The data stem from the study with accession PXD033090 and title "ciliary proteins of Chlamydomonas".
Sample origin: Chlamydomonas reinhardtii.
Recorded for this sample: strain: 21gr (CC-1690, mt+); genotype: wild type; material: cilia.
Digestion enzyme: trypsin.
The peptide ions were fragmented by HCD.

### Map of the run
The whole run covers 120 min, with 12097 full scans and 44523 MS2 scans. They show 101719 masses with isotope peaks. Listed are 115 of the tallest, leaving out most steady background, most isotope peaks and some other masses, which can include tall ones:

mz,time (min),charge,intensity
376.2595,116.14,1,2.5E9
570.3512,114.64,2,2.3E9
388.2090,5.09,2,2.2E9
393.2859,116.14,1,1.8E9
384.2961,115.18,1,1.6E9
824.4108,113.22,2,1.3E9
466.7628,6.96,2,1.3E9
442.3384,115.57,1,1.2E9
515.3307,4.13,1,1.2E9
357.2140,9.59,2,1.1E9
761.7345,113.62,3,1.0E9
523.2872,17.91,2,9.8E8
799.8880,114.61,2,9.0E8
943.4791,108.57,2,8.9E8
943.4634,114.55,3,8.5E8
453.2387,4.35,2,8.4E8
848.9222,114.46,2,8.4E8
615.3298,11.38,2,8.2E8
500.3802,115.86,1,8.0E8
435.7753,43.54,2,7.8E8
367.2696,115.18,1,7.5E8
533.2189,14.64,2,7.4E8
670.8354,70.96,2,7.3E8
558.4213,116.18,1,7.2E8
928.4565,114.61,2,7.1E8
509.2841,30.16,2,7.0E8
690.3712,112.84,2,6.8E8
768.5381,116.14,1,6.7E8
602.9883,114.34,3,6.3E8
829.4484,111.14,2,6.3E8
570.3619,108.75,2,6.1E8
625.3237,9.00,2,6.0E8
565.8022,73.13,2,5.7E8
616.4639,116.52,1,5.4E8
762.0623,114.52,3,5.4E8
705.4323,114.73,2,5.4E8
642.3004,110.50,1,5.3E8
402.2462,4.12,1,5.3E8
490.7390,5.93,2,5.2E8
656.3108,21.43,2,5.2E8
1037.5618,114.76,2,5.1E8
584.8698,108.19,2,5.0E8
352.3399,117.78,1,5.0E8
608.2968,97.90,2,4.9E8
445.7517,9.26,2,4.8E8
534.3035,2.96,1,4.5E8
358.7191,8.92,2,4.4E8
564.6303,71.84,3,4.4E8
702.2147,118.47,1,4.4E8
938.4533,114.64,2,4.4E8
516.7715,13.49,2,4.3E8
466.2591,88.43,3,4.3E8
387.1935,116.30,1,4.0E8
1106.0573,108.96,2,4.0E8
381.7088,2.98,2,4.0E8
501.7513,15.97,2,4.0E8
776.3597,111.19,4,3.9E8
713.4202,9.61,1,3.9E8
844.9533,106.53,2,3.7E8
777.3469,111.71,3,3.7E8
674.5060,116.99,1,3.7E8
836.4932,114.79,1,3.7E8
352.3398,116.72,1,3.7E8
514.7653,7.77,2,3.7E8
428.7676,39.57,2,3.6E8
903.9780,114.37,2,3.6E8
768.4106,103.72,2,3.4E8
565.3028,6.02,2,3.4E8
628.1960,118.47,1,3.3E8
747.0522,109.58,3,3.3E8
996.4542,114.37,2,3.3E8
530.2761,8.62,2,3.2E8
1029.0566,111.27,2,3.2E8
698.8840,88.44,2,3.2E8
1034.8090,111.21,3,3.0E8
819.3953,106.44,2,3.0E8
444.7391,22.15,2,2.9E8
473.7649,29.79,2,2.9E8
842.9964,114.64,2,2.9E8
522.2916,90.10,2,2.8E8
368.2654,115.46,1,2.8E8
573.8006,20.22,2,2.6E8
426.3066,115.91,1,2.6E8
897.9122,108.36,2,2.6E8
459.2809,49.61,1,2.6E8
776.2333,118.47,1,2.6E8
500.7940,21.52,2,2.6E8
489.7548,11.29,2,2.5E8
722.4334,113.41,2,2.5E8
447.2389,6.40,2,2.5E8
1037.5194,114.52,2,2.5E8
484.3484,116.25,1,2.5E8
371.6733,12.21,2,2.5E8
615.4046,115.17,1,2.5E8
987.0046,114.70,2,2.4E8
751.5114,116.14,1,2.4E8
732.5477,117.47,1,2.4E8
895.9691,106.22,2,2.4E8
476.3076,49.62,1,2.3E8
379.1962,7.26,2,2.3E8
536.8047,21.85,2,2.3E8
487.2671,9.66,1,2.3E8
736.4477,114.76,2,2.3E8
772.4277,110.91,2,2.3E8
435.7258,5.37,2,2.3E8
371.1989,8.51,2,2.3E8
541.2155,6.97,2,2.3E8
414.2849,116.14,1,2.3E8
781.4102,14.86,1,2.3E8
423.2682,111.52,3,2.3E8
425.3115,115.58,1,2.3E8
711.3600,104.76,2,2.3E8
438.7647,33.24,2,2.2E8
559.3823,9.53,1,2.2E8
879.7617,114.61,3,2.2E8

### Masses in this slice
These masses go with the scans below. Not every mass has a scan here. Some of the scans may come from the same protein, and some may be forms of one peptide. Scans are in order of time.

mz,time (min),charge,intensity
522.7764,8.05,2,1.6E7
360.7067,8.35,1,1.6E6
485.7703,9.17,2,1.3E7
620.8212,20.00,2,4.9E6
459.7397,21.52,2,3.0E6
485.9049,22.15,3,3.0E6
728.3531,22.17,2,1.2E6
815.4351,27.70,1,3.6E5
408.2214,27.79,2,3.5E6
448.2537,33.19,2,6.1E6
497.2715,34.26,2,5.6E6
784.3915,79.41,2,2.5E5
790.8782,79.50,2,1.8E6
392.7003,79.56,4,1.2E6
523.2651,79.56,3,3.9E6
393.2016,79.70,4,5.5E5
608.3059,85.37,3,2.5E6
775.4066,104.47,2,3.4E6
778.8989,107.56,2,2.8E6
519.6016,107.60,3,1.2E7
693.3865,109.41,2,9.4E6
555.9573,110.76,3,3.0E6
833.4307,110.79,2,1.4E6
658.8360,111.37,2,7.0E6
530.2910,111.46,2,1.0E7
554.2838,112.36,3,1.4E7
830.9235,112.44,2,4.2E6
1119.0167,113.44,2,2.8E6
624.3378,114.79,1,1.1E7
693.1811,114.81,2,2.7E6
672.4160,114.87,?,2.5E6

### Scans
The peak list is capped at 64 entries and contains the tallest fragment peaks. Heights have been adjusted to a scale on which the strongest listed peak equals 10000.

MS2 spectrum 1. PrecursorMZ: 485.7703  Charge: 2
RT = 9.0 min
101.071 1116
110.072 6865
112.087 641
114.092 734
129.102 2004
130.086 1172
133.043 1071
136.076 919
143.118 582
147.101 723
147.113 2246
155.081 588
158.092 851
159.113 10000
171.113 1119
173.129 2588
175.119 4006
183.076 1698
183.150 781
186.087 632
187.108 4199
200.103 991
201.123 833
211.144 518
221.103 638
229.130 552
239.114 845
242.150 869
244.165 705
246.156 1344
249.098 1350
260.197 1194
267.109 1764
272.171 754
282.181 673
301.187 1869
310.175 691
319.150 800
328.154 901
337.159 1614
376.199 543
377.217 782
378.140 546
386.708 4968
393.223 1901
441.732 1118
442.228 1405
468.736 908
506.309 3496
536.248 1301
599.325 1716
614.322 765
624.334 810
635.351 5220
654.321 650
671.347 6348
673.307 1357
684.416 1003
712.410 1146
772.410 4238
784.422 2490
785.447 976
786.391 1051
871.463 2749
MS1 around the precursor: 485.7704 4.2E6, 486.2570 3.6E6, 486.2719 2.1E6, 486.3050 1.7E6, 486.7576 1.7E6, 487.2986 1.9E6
Match: VSLGQGQGPK (0.99)
Matched peaks:
Q immonium 101.071
y1-18 129.102
y1-17 130.086
y1 147.113
a2 159.113
b2 187.108
y2 244.165
b3-18 282.181
y3 301.187
y6 614.322
y7-17 654.321
y7 671.347
y9 871.463

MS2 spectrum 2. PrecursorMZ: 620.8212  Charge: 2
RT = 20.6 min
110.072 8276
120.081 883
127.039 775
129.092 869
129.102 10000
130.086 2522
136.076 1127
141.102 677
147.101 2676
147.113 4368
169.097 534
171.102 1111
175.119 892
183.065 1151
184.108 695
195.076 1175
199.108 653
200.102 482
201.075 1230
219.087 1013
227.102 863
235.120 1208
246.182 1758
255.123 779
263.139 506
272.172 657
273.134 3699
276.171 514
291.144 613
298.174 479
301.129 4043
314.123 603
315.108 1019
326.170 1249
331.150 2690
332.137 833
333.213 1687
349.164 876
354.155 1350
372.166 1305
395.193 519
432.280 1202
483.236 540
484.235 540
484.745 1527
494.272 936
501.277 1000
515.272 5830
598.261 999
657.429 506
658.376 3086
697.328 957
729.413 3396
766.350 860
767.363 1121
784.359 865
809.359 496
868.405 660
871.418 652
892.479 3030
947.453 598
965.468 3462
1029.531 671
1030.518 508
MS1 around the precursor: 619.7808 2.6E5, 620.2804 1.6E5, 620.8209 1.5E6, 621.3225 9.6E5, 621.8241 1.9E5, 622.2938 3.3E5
Match: NPHYAPEVSVK (0.99)
Matched peaks:
H immonium 110.072
y1-18 129.102
y1-17 130.086
Y immonium 136.076
internal AP-28 141.102
y1 147.113
internal AP 169.097
a2 184.108
b2-17 195.076
internal PE-28 199.108
internal PE 227.102
internal PH 235.120
y2 246.182
internal HY-28 273.134
internal HY 301.129
internal PEV 326.170
b3-18 331.150
b3-17 332.137
y3 333.213
b3 349.164
internal HYA 372.166
y4 432.280
y9^2 515.272
y6 658.376
y7 729.413
b7 809.359
y8 892.479
y9 1029.531

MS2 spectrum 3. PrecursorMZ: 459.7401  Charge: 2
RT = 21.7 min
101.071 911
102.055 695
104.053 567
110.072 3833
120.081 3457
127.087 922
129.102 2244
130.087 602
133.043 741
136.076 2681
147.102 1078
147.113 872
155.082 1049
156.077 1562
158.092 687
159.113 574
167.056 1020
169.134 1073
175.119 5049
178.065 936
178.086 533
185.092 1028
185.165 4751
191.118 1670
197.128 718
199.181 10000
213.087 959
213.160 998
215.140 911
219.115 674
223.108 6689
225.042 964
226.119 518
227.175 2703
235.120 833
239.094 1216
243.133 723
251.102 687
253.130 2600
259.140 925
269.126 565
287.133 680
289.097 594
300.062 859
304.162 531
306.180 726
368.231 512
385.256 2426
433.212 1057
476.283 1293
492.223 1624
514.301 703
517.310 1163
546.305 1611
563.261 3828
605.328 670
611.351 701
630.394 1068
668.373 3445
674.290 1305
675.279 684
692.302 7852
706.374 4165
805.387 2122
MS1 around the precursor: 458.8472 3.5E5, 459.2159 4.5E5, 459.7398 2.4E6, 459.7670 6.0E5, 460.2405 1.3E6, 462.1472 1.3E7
Match: LLEAGMER (0.99)
Matched peaks:
E immonium 102.055
M immonium 104.053
y1-17 158.092
y1 175.119
a2 199.181
b2 227.175
y2-17 287.133
y2 304.162
y4 492.223
y5 563.261
y6-18 674.290
y6-17 675.279
y6 692.302
y7 805.387

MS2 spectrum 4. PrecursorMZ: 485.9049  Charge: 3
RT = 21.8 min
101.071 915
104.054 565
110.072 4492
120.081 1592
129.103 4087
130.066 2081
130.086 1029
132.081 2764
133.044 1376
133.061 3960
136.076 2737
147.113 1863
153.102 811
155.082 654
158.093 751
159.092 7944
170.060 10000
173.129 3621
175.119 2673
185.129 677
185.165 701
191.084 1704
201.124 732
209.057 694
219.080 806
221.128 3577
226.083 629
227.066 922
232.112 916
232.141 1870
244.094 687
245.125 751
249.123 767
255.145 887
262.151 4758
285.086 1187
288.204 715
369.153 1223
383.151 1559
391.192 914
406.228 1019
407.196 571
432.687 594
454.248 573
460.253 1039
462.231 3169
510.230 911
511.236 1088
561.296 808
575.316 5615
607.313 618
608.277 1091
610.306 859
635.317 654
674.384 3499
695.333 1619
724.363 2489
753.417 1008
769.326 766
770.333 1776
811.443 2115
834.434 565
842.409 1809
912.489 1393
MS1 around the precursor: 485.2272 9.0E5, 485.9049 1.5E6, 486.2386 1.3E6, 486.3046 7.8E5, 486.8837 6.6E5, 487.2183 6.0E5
Match: WDNQTHVIAESR (0.99)
Matched peaks:
Q immonium 101.071
H immonium 110.072
y1-17 158.093
W immonium 159.092
y1 175.119
y2-17 245.125
y2 262.151
b6-17^2 383.151
y3 391.192
y7^2 406.228
b7-17^2 432.687
y4 462.231
y5 575.316
y11^2 635.317
y6 674.384
y7 811.443
y8 912.489

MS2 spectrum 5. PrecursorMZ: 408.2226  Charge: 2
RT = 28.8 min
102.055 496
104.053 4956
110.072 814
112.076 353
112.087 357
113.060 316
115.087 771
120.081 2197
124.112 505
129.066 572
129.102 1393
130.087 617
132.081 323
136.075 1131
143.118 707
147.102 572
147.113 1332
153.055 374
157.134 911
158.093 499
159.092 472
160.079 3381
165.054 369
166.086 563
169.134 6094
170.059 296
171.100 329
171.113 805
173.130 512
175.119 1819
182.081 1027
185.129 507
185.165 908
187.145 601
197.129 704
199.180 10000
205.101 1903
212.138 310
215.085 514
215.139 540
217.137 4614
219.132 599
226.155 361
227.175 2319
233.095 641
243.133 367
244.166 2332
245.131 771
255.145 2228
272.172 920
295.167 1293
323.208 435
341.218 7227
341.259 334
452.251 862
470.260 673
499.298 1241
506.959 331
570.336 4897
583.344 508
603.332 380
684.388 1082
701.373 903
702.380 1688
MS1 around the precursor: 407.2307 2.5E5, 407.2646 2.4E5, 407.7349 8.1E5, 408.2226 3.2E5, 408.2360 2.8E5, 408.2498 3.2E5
Match: MTLEPPK (0.99)
Matched peaks:
E immonium 102.055
M immonium 104.053
y1-18 129.102
y1-17 130.087
y1 147.113
a2 205.101
b2-18 215.085
y2-18 226.155
b2 233.095
y2 244.166
y3-18 323.208
y3 341.218
y4-18 452.251
y4 470.260
y5 583.344
y6 684.388

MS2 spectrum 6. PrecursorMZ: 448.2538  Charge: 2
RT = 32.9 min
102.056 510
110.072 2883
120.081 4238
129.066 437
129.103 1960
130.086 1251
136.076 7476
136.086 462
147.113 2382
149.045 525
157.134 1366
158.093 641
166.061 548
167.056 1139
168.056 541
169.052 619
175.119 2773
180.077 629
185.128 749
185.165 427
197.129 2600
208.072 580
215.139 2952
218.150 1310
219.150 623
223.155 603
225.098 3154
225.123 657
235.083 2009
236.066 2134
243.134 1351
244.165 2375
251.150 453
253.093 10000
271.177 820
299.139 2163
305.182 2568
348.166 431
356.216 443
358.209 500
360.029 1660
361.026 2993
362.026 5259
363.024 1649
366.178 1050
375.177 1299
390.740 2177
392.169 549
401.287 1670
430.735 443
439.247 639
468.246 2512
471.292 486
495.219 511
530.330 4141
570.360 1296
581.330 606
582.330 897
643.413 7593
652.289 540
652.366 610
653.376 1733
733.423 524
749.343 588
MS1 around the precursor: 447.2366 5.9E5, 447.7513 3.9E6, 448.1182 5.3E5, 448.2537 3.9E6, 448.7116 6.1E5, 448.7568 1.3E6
Match: DHLELLR (0.99)
Matched peaks:
E immonium 102.056
H immonium 110.072
y1-17 158.093
y1 175.119
a2 225.098
b2-18 235.083
b2 253.093
y2-17 271.177
b3-18 348.166
internal LEL 356.216
b3 366.178
y6^2 390.740
y3 401.287
precursor-18^2 439.247
b4 495.219
y4 530.330
y5 643.413

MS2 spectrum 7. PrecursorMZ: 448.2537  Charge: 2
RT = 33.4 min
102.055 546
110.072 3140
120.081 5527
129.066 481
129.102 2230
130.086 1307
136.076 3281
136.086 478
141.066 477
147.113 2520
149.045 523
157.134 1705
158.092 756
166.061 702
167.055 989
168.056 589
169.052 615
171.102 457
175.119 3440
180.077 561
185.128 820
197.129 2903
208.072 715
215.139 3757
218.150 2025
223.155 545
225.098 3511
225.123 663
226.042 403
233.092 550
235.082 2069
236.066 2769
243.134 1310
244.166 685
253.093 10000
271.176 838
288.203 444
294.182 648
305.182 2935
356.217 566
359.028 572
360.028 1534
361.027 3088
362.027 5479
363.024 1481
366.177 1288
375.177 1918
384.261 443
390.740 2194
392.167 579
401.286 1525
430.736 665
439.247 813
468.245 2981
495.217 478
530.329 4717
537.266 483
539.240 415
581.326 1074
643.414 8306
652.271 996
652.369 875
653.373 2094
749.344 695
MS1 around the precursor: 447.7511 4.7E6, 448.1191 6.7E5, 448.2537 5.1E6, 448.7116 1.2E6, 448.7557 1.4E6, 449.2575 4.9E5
The same precursor as scan 6. Recurring here: that scan's b2, b3, b4, y1, y3, y4, y5 and y6^2.
Match: DHLELLR (0.99)
Matched peaks:
E immonium 102.055
H immonium 110.072
y1-17 158.092
y1 175.119
a2 225.098
b2-18 235.082
b2 253.093
y2-17 271.176
y2 288.203
internal LEL 356.217
b3 366.177
y3-17 384.261
y6^2 390.740
y3 401.286
precursor-18^2 439.247
b4 495.217
y4 530.329
y5 643.414

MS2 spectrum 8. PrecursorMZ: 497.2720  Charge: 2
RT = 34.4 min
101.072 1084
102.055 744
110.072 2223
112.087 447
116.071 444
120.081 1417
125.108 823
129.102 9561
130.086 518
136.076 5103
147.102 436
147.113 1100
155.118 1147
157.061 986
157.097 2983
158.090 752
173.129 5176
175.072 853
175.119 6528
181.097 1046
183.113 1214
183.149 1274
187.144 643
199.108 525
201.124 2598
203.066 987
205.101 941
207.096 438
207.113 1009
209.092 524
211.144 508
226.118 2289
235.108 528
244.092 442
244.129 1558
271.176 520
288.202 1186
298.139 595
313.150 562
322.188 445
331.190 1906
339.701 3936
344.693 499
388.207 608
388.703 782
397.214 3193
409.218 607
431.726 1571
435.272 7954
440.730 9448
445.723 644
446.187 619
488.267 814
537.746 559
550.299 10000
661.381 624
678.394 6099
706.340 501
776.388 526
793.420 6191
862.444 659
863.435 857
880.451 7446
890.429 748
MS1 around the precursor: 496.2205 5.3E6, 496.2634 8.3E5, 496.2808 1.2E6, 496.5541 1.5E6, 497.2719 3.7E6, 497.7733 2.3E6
Match: LSDKDFLR (0.99)
Matched peaks:
R-17 immonium 112.087
F immonium 120.081
y1-17 158.090
a2 173.129
internal SD-28 175.072
y1 175.119
b2-18 183.113
b2 201.124
internal SD 203.066
internal DK 244.129
y2-17 271.176
y2 288.202
b3-18 298.139
y5-17^2 331.190
y5^2 339.701
y6-18^2 388.207
y6-17^2 388.703
y6^2 397.214
y7-18^2 431.726
y3 435.272
y7^2 440.730
internal SDKD 446.187
precursor-18^2 488.267
y4 550.299
y5 678.394
b6 706.340
y6-17 776.388
y6 793.420
y7-18 862.444
y7 880.451

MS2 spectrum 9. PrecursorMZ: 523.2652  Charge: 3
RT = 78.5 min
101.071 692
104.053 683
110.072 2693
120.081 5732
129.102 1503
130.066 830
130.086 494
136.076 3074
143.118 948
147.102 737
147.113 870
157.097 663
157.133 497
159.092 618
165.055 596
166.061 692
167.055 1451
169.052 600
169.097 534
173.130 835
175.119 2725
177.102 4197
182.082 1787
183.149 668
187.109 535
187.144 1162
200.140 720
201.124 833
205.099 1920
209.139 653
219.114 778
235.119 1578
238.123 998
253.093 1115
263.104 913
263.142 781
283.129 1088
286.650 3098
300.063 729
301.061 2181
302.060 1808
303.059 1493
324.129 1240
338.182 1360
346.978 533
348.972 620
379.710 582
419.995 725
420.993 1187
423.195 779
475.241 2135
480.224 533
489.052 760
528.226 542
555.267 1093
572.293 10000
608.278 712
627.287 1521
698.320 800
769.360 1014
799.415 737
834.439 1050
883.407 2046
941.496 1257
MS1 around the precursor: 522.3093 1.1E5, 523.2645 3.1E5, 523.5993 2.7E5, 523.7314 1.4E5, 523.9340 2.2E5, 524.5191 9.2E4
Match: GFADHVAANLPHYR (0.99)
Matched peaks:
H immonium 110.072
F immonium 120.081
Y immonium 136.076
y1 175.119
a2 177.102
b2 205.099
internal FA 219.114
internal PH 235.119
y3^2 238.123
internal DH 253.093
y4^2 286.650
internal ADH 324.129
y2 338.182
internal ADHV 423.195
y3 475.241
b5 528.226
y4-17 555.267
y4 572.293
b6 627.287
b7 698.320
b8 769.360
y6 799.415
b9 883.407
y8 941.496

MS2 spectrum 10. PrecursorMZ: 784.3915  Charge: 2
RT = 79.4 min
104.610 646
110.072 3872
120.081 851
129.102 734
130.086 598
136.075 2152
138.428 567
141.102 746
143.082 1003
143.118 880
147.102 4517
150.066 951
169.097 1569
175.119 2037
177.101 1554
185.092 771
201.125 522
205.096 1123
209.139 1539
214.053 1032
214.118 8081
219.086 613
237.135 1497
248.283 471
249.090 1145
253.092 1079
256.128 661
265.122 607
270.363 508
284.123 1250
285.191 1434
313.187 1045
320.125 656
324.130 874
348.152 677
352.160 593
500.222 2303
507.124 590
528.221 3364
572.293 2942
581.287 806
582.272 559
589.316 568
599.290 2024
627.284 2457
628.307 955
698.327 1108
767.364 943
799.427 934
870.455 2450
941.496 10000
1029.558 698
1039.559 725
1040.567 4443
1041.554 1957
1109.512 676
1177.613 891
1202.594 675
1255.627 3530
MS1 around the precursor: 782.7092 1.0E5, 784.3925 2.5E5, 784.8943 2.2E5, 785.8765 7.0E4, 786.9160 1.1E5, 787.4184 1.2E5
The same neutral mass as scan 9, in a different charge state. The peaks in common include scan 9's b2, b5, b6, b7, y1, y4, y6 and y8.
Match: GFADHVAANLPHYR (0.99)
Matched peaks:
H immonium 110.072
F immonium 120.081
Y immonium 136.075
internal AA 143.082
y1 175.119
a2 177.101
b2 205.096
internal HV-28 209.139
internal HV 237.135
internal DH 253.092
internal ADH 324.130
internal DHV 352.160
a5 500.222
b5 528.221
y4 572.293
y10^2 589.316
a6 599.290
b6 627.284
b7 698.327
y6 799.427
y7 870.455
y8 941.496
y9 1040.567
y10 1177.613

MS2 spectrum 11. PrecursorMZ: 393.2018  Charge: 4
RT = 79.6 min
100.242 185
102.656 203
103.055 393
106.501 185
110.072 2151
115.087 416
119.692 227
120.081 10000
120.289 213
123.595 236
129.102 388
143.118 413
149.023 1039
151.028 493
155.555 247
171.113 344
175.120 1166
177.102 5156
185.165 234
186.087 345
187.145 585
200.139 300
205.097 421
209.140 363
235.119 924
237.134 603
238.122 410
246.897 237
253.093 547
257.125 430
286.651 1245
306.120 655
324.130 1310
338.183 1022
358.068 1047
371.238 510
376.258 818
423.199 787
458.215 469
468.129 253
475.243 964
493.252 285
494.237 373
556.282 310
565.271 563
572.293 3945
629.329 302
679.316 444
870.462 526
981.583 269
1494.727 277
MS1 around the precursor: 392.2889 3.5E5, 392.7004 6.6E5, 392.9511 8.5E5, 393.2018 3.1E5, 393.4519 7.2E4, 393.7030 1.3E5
Match: GFADHVAANLPHYR via the M+2 peak (0.90)
Matched peaks:
H immonium 110.072
F immonium 120.081
internal VA-28 143.118
internal VA 171.113
y1 175.120
a2 177.102
internal AN 186.087
b2 205.097
internal HV-28 209.140
internal PH 235.119
internal HV 237.134
y3^2 238.122
internal DH 253.093
internal AAN 257.125
y4^2 286.651
internal ADH 324.130
y2 338.183
internal ADHV 423.199
y3-17 458.215
y3 475.243
y4 572.293
y7 870.462

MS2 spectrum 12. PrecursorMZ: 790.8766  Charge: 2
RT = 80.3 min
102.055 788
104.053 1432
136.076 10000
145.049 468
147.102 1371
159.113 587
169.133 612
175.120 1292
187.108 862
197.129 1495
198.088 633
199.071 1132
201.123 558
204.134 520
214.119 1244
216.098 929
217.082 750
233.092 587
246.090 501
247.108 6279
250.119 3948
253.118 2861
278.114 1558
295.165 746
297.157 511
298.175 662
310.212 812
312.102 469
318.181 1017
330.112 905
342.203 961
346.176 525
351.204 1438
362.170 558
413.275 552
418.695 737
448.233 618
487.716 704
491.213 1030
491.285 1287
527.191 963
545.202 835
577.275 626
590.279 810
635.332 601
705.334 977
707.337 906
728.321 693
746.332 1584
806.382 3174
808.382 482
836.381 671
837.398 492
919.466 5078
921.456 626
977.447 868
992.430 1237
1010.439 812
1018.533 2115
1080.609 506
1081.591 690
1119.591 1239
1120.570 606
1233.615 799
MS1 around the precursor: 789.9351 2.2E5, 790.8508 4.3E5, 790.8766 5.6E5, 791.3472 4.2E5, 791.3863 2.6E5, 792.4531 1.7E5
Match: ESMNTVLTQEC[+57.0215]IR (0.99)
Matched peaks:
a1 102.055
M immonium 104.053
y1 175.120
b2-18 199.071
b2 217.082
b3-18 330.112
y3 448.233
b5-18 545.202
y4 577.275
y5 705.334
y6 806.382
y7 919.466
y8 1018.533
y9 1119.591
y10 1233.615

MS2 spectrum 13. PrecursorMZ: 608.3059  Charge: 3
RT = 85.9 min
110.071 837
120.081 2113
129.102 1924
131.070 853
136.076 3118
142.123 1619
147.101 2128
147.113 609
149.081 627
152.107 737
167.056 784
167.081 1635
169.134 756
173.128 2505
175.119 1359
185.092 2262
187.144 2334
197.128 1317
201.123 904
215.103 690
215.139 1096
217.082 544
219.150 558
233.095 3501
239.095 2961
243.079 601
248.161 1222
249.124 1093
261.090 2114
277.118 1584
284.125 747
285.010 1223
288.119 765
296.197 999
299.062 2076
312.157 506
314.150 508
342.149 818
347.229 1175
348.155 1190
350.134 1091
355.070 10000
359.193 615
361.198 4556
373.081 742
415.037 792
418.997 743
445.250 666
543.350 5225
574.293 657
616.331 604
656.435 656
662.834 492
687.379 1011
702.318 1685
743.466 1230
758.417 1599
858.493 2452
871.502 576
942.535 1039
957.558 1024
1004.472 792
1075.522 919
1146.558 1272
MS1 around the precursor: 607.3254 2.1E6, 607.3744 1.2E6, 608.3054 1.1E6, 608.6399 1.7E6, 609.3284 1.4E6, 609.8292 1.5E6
Match: LTDAYLAASSKPEDWR (0.90)
Matched peaks:
Y immonium 136.076
y1 175.119
a2 187.144
b2-18 197.128
b2 215.139
b3-18 312.157
y2 361.198
y5 702.318
y8 1004.472
y9 1075.522
y10 1146.558

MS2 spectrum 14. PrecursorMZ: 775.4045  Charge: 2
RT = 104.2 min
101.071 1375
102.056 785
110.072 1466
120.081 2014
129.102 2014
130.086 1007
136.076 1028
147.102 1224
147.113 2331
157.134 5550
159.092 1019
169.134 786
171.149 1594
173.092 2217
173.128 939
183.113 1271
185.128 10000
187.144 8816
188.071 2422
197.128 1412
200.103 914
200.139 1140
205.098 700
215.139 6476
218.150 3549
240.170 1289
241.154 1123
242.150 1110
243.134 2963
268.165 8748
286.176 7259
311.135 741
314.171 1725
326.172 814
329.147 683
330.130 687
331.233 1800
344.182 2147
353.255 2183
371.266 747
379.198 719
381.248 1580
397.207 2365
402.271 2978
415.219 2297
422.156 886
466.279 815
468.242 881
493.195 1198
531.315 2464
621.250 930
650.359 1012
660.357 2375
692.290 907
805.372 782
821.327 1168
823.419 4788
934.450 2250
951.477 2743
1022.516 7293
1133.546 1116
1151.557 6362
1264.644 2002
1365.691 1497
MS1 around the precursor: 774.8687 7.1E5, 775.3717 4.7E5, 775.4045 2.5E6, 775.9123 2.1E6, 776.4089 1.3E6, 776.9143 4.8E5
Match: IATLEAQYEEALAK (0.90)
Matched peaks:
Q immonium 101.071
E immonium 102.056
y1-18 129.102
y1-17 130.086
Y immonium 136.076
y1 147.113
a2 157.134
internal AT 173.092
b2 185.128
internal TL-28 187.144
internal TL-18 197.128
internal AQ 200.103
y2-18 200.139
internal TL 215.139
y2 218.150
internal LE 243.134
b3-18 268.165
b3 286.176
internal EAQ-18 311.135
internal LEA 314.171
internal TLE-18 326.172
internal EAQ 329.147
internal EEA 330.130
y3 331.233
internal TLE 344.182
b4-18 381.248
y4 402.271
internal ATLE 415.219
internal YEE 422.156
internal YEEA 493.195
y5 531.315
y6 660.357
y7 823.419
y8-17 934.450
y8 951.477
y9 1022.516
y10-18 1133.546
y10 1151.557
y11 1264.644
y12 1365.691

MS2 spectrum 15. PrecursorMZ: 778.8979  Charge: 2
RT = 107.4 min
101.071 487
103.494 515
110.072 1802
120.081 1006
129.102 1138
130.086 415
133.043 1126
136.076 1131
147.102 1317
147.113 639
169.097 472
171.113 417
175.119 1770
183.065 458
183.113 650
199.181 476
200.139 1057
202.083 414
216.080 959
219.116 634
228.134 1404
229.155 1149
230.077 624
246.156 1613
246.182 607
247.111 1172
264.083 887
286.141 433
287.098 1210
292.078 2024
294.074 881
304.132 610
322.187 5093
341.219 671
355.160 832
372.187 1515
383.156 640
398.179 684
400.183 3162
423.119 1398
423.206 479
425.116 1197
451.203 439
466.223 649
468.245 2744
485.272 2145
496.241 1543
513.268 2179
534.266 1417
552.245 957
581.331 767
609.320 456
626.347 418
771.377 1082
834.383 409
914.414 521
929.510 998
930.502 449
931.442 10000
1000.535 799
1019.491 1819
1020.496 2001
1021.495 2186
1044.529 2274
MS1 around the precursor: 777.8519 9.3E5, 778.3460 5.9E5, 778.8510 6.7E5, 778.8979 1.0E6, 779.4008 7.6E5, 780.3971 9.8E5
Match: IGDNIIPYHPDFR (0.99)
Matched peaks:
H immonium 110.072
F immonium 120.081
Y immonium 136.076
b2 171.113
y1 175.119
internal NI-28 200.139
internal DN-28 202.083
internal NI 228.134
internal DN 230.077
b3 286.141
internal GDN 287.098
y2 322.187
internal NII 341.219
a4 372.187
b4-17 383.156
b4 400.183
y7^2 466.223
a5 485.272
b5-17 496.241
b5 513.268
y4 534.266
b6-17 609.320
b6 626.347
y6 834.383
y7-17 914.414
y7 931.442
y8 1044.529

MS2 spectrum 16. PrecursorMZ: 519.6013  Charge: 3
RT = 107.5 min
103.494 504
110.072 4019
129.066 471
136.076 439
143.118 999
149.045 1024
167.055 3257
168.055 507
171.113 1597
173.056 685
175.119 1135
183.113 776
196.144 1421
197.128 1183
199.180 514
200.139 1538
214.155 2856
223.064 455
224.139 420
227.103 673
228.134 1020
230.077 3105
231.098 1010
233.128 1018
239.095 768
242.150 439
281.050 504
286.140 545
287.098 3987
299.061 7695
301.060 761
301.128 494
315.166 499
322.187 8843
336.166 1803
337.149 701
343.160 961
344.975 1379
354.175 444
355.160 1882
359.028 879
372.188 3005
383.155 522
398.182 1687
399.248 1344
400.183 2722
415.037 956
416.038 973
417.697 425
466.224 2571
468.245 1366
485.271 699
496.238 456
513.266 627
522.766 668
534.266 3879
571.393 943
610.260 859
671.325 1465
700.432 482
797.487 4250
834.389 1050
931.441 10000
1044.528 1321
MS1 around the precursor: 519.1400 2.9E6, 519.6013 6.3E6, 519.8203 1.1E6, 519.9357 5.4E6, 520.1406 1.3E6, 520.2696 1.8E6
Same neutral mass as scan 15, at another charge and at about the same time. Shared peaks include that scan's b5, y1, y2, y4, y6, y7, y7^2 and y8.
Match: IGDNIIPYHPDFR (0.99)
Matched peaks:
H immonium 110.072
Y immonium 136.076
a2 143.118
b2 171.113
internal GD 173.056
y1 175.119
internal NI-28 200.139
internal NI 228.134
internal DN 230.077
b3 286.140
internal GDN 287.098
internal YH 301.128
y2 322.187
y5^2 336.166
internal DNI 343.160
a4 372.188
b4-17 383.155
internal PYH 398.182
b4 400.183
y6^2 417.697
y7^2 466.224
a5 485.271
b5-17 496.238
b5 513.266
y8^2 522.766
y4 534.266
internal PYHPD 610.260
y5 671.325
y6 834.389
y7 931.441
y8 1044.528

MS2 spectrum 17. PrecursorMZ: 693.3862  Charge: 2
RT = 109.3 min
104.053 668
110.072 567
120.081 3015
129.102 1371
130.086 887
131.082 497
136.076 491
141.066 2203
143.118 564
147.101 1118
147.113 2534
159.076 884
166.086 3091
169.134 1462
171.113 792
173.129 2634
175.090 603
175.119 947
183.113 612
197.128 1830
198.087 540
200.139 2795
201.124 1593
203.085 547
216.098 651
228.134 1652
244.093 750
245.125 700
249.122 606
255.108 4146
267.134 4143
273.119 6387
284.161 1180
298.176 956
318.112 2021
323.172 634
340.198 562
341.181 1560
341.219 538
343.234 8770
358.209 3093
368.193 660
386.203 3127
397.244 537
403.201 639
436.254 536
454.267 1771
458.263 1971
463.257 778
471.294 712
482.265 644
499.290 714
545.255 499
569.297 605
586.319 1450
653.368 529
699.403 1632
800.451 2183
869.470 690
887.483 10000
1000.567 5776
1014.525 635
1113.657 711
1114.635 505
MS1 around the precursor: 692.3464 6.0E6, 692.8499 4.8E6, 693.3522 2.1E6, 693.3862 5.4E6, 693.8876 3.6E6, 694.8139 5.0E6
Match: GTNLLSTLQDPVK (0.99)
Matched peaks:
y1-18 129.102
y1-17 130.086
a2 131.082
b2-18 141.066
y1 147.113
b2 159.076
internal PV-28 169.134
internal LS-28 173.129
internal LS-18 183.113
internal PV 197.128
internal TN-18 198.087
internal NL-28 200.139
internal LS 201.124
internal TN 216.098
internal NL 228.134
internal QD 244.093
a3 245.125
b3-18 255.108
b3 273.119
internal NLL 341.219
y3 343.234
a4 358.209
b4-18 368.193
b4 386.203
y4 458.263
a5 471.294
b5-17 482.265
b5 499.290
b6-17 569.297
b6 586.319
y6 699.403
b8 800.451
y8-18 869.470
y8 887.483
y9 1000.567
y10 1113.657

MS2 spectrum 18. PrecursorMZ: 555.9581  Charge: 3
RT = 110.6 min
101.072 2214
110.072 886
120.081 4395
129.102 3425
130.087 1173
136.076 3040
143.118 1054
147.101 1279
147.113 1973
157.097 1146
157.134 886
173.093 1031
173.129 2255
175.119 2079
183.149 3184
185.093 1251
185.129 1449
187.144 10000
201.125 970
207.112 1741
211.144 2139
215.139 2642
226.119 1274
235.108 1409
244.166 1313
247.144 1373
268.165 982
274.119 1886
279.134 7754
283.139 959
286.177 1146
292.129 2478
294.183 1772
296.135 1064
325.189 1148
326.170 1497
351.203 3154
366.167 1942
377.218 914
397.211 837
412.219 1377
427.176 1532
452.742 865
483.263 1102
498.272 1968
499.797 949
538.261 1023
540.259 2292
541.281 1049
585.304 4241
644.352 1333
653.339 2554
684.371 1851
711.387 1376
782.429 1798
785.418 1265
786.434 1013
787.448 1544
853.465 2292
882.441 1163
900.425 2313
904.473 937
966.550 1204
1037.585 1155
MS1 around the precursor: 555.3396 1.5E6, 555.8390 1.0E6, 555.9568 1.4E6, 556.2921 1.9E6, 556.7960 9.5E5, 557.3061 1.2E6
Match: KYTYPIDTVSFGFK (0.99)
Matched peaks:
F immonium 120.081
y1-18 129.102
y1-17 130.087
Y immonium 136.076
y1 147.113
internal SFG-18 274.119
internal SFG 292.129
y2 294.183
internal PID 326.170
y3 351.203
y4 498.272
b4-18 538.261
b9^2 541.281
y5 585.304
b5 653.339
y6 684.371
y7 785.418
y8-18 882.441
Further peaks fit a co-eluting peptide: TIEATLALAAGLHTAGR/3 at m/z 555.98, with y1 175.119, b2 215.139, y7 711.387, y8 782.429, y9 853.465, y10 966.550, y11 1037.585

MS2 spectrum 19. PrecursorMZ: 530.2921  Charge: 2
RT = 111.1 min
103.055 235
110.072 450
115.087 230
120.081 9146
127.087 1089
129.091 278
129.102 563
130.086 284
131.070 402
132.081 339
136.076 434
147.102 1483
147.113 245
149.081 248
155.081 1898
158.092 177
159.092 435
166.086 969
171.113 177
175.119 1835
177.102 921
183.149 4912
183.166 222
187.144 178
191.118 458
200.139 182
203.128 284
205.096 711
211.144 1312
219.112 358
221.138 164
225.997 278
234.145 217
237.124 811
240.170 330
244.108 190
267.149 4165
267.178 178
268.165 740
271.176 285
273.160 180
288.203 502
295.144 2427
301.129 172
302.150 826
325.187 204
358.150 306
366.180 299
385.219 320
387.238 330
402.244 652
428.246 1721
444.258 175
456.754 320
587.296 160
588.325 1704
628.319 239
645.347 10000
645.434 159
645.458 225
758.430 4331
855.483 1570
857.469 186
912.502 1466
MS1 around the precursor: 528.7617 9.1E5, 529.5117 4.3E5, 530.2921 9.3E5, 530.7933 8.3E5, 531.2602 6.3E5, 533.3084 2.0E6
Match: FGPLGWNIR (0.99)
Matched peaks:
F immonium 120.081
internal GP-28 127.087
internal GP 155.081
y1-17 158.092
W immonium 159.092
internal LG 171.113
y1 175.119
a2 177.102
internal PL-28 183.149
b2 205.096
internal PL 211.144
internal GW 244.108
internal GPL 268.165
y2-17 271.176
y2 288.203
internal WN 301.129
b3 302.150
internal GPLG 325.187
internal GWN 358.150
y3-17 385.219
y3 402.244
y7^2 428.246
y8^2 456.754
y4 588.325
y5-17 628.319
y5 645.347
y6 758.430
y7 855.483
y8 912.502

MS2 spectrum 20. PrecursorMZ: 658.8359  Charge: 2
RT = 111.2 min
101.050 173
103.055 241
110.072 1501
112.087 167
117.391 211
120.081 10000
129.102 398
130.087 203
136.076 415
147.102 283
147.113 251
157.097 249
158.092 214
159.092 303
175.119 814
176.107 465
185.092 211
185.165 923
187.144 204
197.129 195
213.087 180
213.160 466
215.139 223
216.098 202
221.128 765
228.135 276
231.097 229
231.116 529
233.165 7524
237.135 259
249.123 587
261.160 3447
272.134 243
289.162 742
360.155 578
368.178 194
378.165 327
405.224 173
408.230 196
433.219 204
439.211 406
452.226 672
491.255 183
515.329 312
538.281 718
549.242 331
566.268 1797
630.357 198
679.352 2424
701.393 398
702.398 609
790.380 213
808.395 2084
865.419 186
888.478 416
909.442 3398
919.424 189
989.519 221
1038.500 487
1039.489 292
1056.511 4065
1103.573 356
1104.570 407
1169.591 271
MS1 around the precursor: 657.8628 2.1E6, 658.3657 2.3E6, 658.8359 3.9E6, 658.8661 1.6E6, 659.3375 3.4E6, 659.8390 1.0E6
Match: FLFTEINYGGR (0.99)
Matched peaks:
R-17 immonium 112.087
F immonium 120.081
Y immonium 136.076
y1-17 158.092
y1 175.119
internal TE-18 213.087
internal FT-28 221.128
internal IN 228.135
internal TE 231.097
a2 233.165
internal FT 249.123
b2 261.160
y3-17 272.134
y3 289.162
internal FTE-18 360.155
internal FTE 378.165
b3 408.230
y4 452.226
y5-17 549.242
y5 566.268
y6 679.352
y7-18 790.380
y7 808.395
y8 909.442
y9-18 1038.500
y9-17 1039.489
y9 1056.511
y10 1169.591

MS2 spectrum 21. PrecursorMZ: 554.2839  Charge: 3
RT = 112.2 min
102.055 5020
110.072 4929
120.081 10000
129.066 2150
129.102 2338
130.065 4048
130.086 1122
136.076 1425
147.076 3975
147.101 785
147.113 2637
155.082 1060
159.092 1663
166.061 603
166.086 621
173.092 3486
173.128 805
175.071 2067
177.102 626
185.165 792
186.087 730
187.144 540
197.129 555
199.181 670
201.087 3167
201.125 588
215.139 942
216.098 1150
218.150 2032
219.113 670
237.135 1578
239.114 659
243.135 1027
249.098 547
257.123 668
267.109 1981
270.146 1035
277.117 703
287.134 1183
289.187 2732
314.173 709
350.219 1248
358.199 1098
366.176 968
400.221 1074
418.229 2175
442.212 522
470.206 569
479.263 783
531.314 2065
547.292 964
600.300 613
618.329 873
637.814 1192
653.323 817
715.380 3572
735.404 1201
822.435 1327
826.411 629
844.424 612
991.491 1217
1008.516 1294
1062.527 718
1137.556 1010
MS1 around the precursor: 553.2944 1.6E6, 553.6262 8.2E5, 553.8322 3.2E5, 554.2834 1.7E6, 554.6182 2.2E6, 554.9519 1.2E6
Match: SSLVHEWSGFLEAAK (0.99)
Matched peaks:
E immonium 102.055
H immonium 110.072
F immonium 120.081
y1-18 129.102
y1-17 130.086
a2 147.076
y1 147.113
W immonium 159.092
internal EA-28 173.092
b2 175.071
internal EA 201.087
y2-17 201.125
internal LE-28 215.139
y2 218.150
internal VH 237.135
internal HE-28 239.114
internal LE 243.135
internal HE-18 249.098
internal HE 267.109
b3-18 270.146
y3 289.187
internal LEA 314.173
internal LVH 350.219
internal VHE 366.176
y4-18 400.221
y4 418.229
internal LVHE 479.263
y5 531.314
y11^2 637.814
b6 653.323
y7 735.404
y8 822.435
y9-17 991.491
y9 1008.516
y10 1137.556

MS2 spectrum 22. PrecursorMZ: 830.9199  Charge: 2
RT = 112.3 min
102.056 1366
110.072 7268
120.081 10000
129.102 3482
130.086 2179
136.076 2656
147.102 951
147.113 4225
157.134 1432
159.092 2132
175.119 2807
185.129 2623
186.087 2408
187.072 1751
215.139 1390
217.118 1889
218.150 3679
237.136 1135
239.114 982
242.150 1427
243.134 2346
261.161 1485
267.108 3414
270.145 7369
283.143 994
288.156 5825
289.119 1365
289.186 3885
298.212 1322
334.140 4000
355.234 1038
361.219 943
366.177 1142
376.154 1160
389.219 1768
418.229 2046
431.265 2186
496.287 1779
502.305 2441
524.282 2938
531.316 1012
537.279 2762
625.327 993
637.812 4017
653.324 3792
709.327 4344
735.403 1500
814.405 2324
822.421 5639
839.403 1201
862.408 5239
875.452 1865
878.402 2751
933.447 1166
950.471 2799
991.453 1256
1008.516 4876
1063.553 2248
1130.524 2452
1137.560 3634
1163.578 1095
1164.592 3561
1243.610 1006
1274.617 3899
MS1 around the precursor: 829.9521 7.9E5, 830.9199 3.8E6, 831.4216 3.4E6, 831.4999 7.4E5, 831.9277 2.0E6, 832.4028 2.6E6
The same neutral mass as scan 21, in a different charge state and at about the same time. Shared peaks include scan 21's y2, y3, y4, y5, y7, y9, y10 and y11^2.
Match: SSLVHEWSGFLEAAK (0.99)
Matched peaks:
E immonium 102.056
H immonium 110.072
F immonium 120.081
y1-18 129.102
y1-17 130.086
y1 147.113
W immonium 159.092
internal LE-28 215.139
y2 218.150
internal VH 237.136
internal HE-28 239.114
internal LE 243.134
internal FL 261.161
internal HE 267.108
b3-18 270.145
b3 288.156
y3 289.186
internal VHE 366.177
y4 418.229
a5 496.287
b5 524.282
y5 531.316
a6 625.327
y11^2 637.812
b6 653.324
y7 735.403
b7 839.403
y9 1008.516
b10 1130.524
y10 1137.560
b11 1243.610
y11 1274.617

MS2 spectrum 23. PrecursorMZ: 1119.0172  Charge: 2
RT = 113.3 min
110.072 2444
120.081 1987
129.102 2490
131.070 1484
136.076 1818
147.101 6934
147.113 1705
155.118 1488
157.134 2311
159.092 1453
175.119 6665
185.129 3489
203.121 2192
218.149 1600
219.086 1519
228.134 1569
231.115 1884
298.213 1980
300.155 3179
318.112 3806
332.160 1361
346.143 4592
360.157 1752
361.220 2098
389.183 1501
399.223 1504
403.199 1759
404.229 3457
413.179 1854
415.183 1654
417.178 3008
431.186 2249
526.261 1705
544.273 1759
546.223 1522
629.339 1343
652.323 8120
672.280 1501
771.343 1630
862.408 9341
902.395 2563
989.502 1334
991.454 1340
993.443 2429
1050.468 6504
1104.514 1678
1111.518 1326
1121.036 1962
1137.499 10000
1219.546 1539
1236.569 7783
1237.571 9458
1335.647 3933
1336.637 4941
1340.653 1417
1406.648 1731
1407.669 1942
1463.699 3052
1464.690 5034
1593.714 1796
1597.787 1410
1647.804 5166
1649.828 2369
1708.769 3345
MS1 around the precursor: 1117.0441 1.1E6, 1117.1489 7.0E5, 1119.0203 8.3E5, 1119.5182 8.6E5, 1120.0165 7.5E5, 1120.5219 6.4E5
Match: VMDALDEGAVVSGPEDGC[+57.0215]FIR (0.99)
Matched peaks:
F immonium 120.081
y1 175.119
a2 203.121
internal GAV 228.134
b2 231.115
internal DAL 300.155
internal MDA 318.112
b3 346.143
a4 389.183
internal DALD 415.183
b4 417.178
y5 652.323
b9 902.395
y8 993.443
y9 1050.468
y10 1137.499
y11-17 1219.546
y11 1236.569
y11 M+1 1237.571
y12 1335.647
y14 1463.699
y14 M+1 1464.690

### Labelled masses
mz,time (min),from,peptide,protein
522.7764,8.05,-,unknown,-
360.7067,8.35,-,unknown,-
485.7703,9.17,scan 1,VSLGQGQGPK,Uncharacterized protein (A0A2K3DE97)
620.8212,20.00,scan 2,NPHYAPEVSVK,Uncharacterized protein (A0A2K3DE97)
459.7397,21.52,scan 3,LLEAGMER,Uncharacterized protein (A0A2K3DE97)
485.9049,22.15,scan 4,WDNQTHVIAESR,Uncharacterized protein (A0A2K3DE97)
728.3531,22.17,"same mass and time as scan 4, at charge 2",WDNQTHVIAESR,Uncharacterized protein (A0A2K3DE97)
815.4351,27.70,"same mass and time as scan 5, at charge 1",MTLEPPK,Uncharacterized protein (A0A2K3DE97)
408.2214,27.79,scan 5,MTLEPPK,Uncharacterized protein (A0A2K3DE97)
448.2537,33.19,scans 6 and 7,DHLELLR,Uncharacterized protein (A0A2K3DE97)
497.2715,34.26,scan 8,LSDKDFLR,Uncharacterized protein (A0A2K3DE97)
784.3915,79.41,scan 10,GFADHVAANLPHYR,Uncharacterized protein (A0A2K3DE97)
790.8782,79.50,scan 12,ESMNTVLTQEC[+57.0215]IR,Uncharacterized protein (A0A2K3DE97)
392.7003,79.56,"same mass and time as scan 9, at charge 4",GFADHVAANLPHYR,Uncharacterized protein (A0A2K3DE97)
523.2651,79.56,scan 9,GFADHVAANLPHYR,Uncharacterized protein (A0A2K3DE97)
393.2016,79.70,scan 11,GFADHVAANLPHYR via the M+2 peak,Uncharacterized protein (A0A2K3DE97)
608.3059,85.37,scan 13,LTDAYLAASSKPEDWR,Uncharacterized protein (A0A2K3DE97)
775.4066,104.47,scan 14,IATLEAQYEEALAK,Uncharacterized protein (A0A2K3DE97)
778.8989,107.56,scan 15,IGDNIIPYHPDFR,Uncharacterized protein (A0A2K3DE97)
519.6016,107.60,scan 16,IGDNIIPYHPDFR,Uncharacterized protein (A0A2K3DE97)
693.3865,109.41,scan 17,GTNLLSTLQDPVK,Uncharacterized protein (A0A2K3DE97)
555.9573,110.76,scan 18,KYTYPIDTVSFGFK,Uncharacterized protein (A0A2K3DE97)
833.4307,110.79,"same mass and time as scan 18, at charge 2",KYTYPIDTVSFGFK,Uncharacterized protein (A0A2K3DE97)
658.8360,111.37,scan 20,FLFTEINYGGR,Uncharacterized protein (A0A2K3DE97)
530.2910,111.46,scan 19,FGPLGWNIR,Uncharacterized protein (A0A2K3DE97)
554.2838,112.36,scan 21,SSLVHEWSGFLEAAK,Uncharacterized protein (A0A2K3DE97)
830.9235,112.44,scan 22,SSLVHEWSGFLEAAK,Uncharacterized protein (A0A2K3DE97)
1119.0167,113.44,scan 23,VMDALDEGAVVSGPEDGC[+57.0215]FIR,Uncharacterized protein (A0A2K3DE97)
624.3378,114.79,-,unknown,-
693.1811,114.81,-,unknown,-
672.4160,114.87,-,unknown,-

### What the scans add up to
- Scans 1, 2, 3, 4, 5, 6, 7, 8, 9, 10, 11, 12, 13, 14, 15, 16, 17, 18, 19, 20, 21, 22 and 23: 18 peptides of Uncharacterized protein (CHLRE_09g392282v5, A0A2K3DE97). These scans cover residues 2975-2988, 3057-3071, 3077-3089, 3145-3152, 3196-3208, 3217-3227, 3473-3486, 3591-3600, 3604-3611, 3669-3675, 3688-3703, 3722-3730, 3762-3772, 3819-3825, 3907-3919, 4023-4057 and 4066-4077 of its 4165 residues.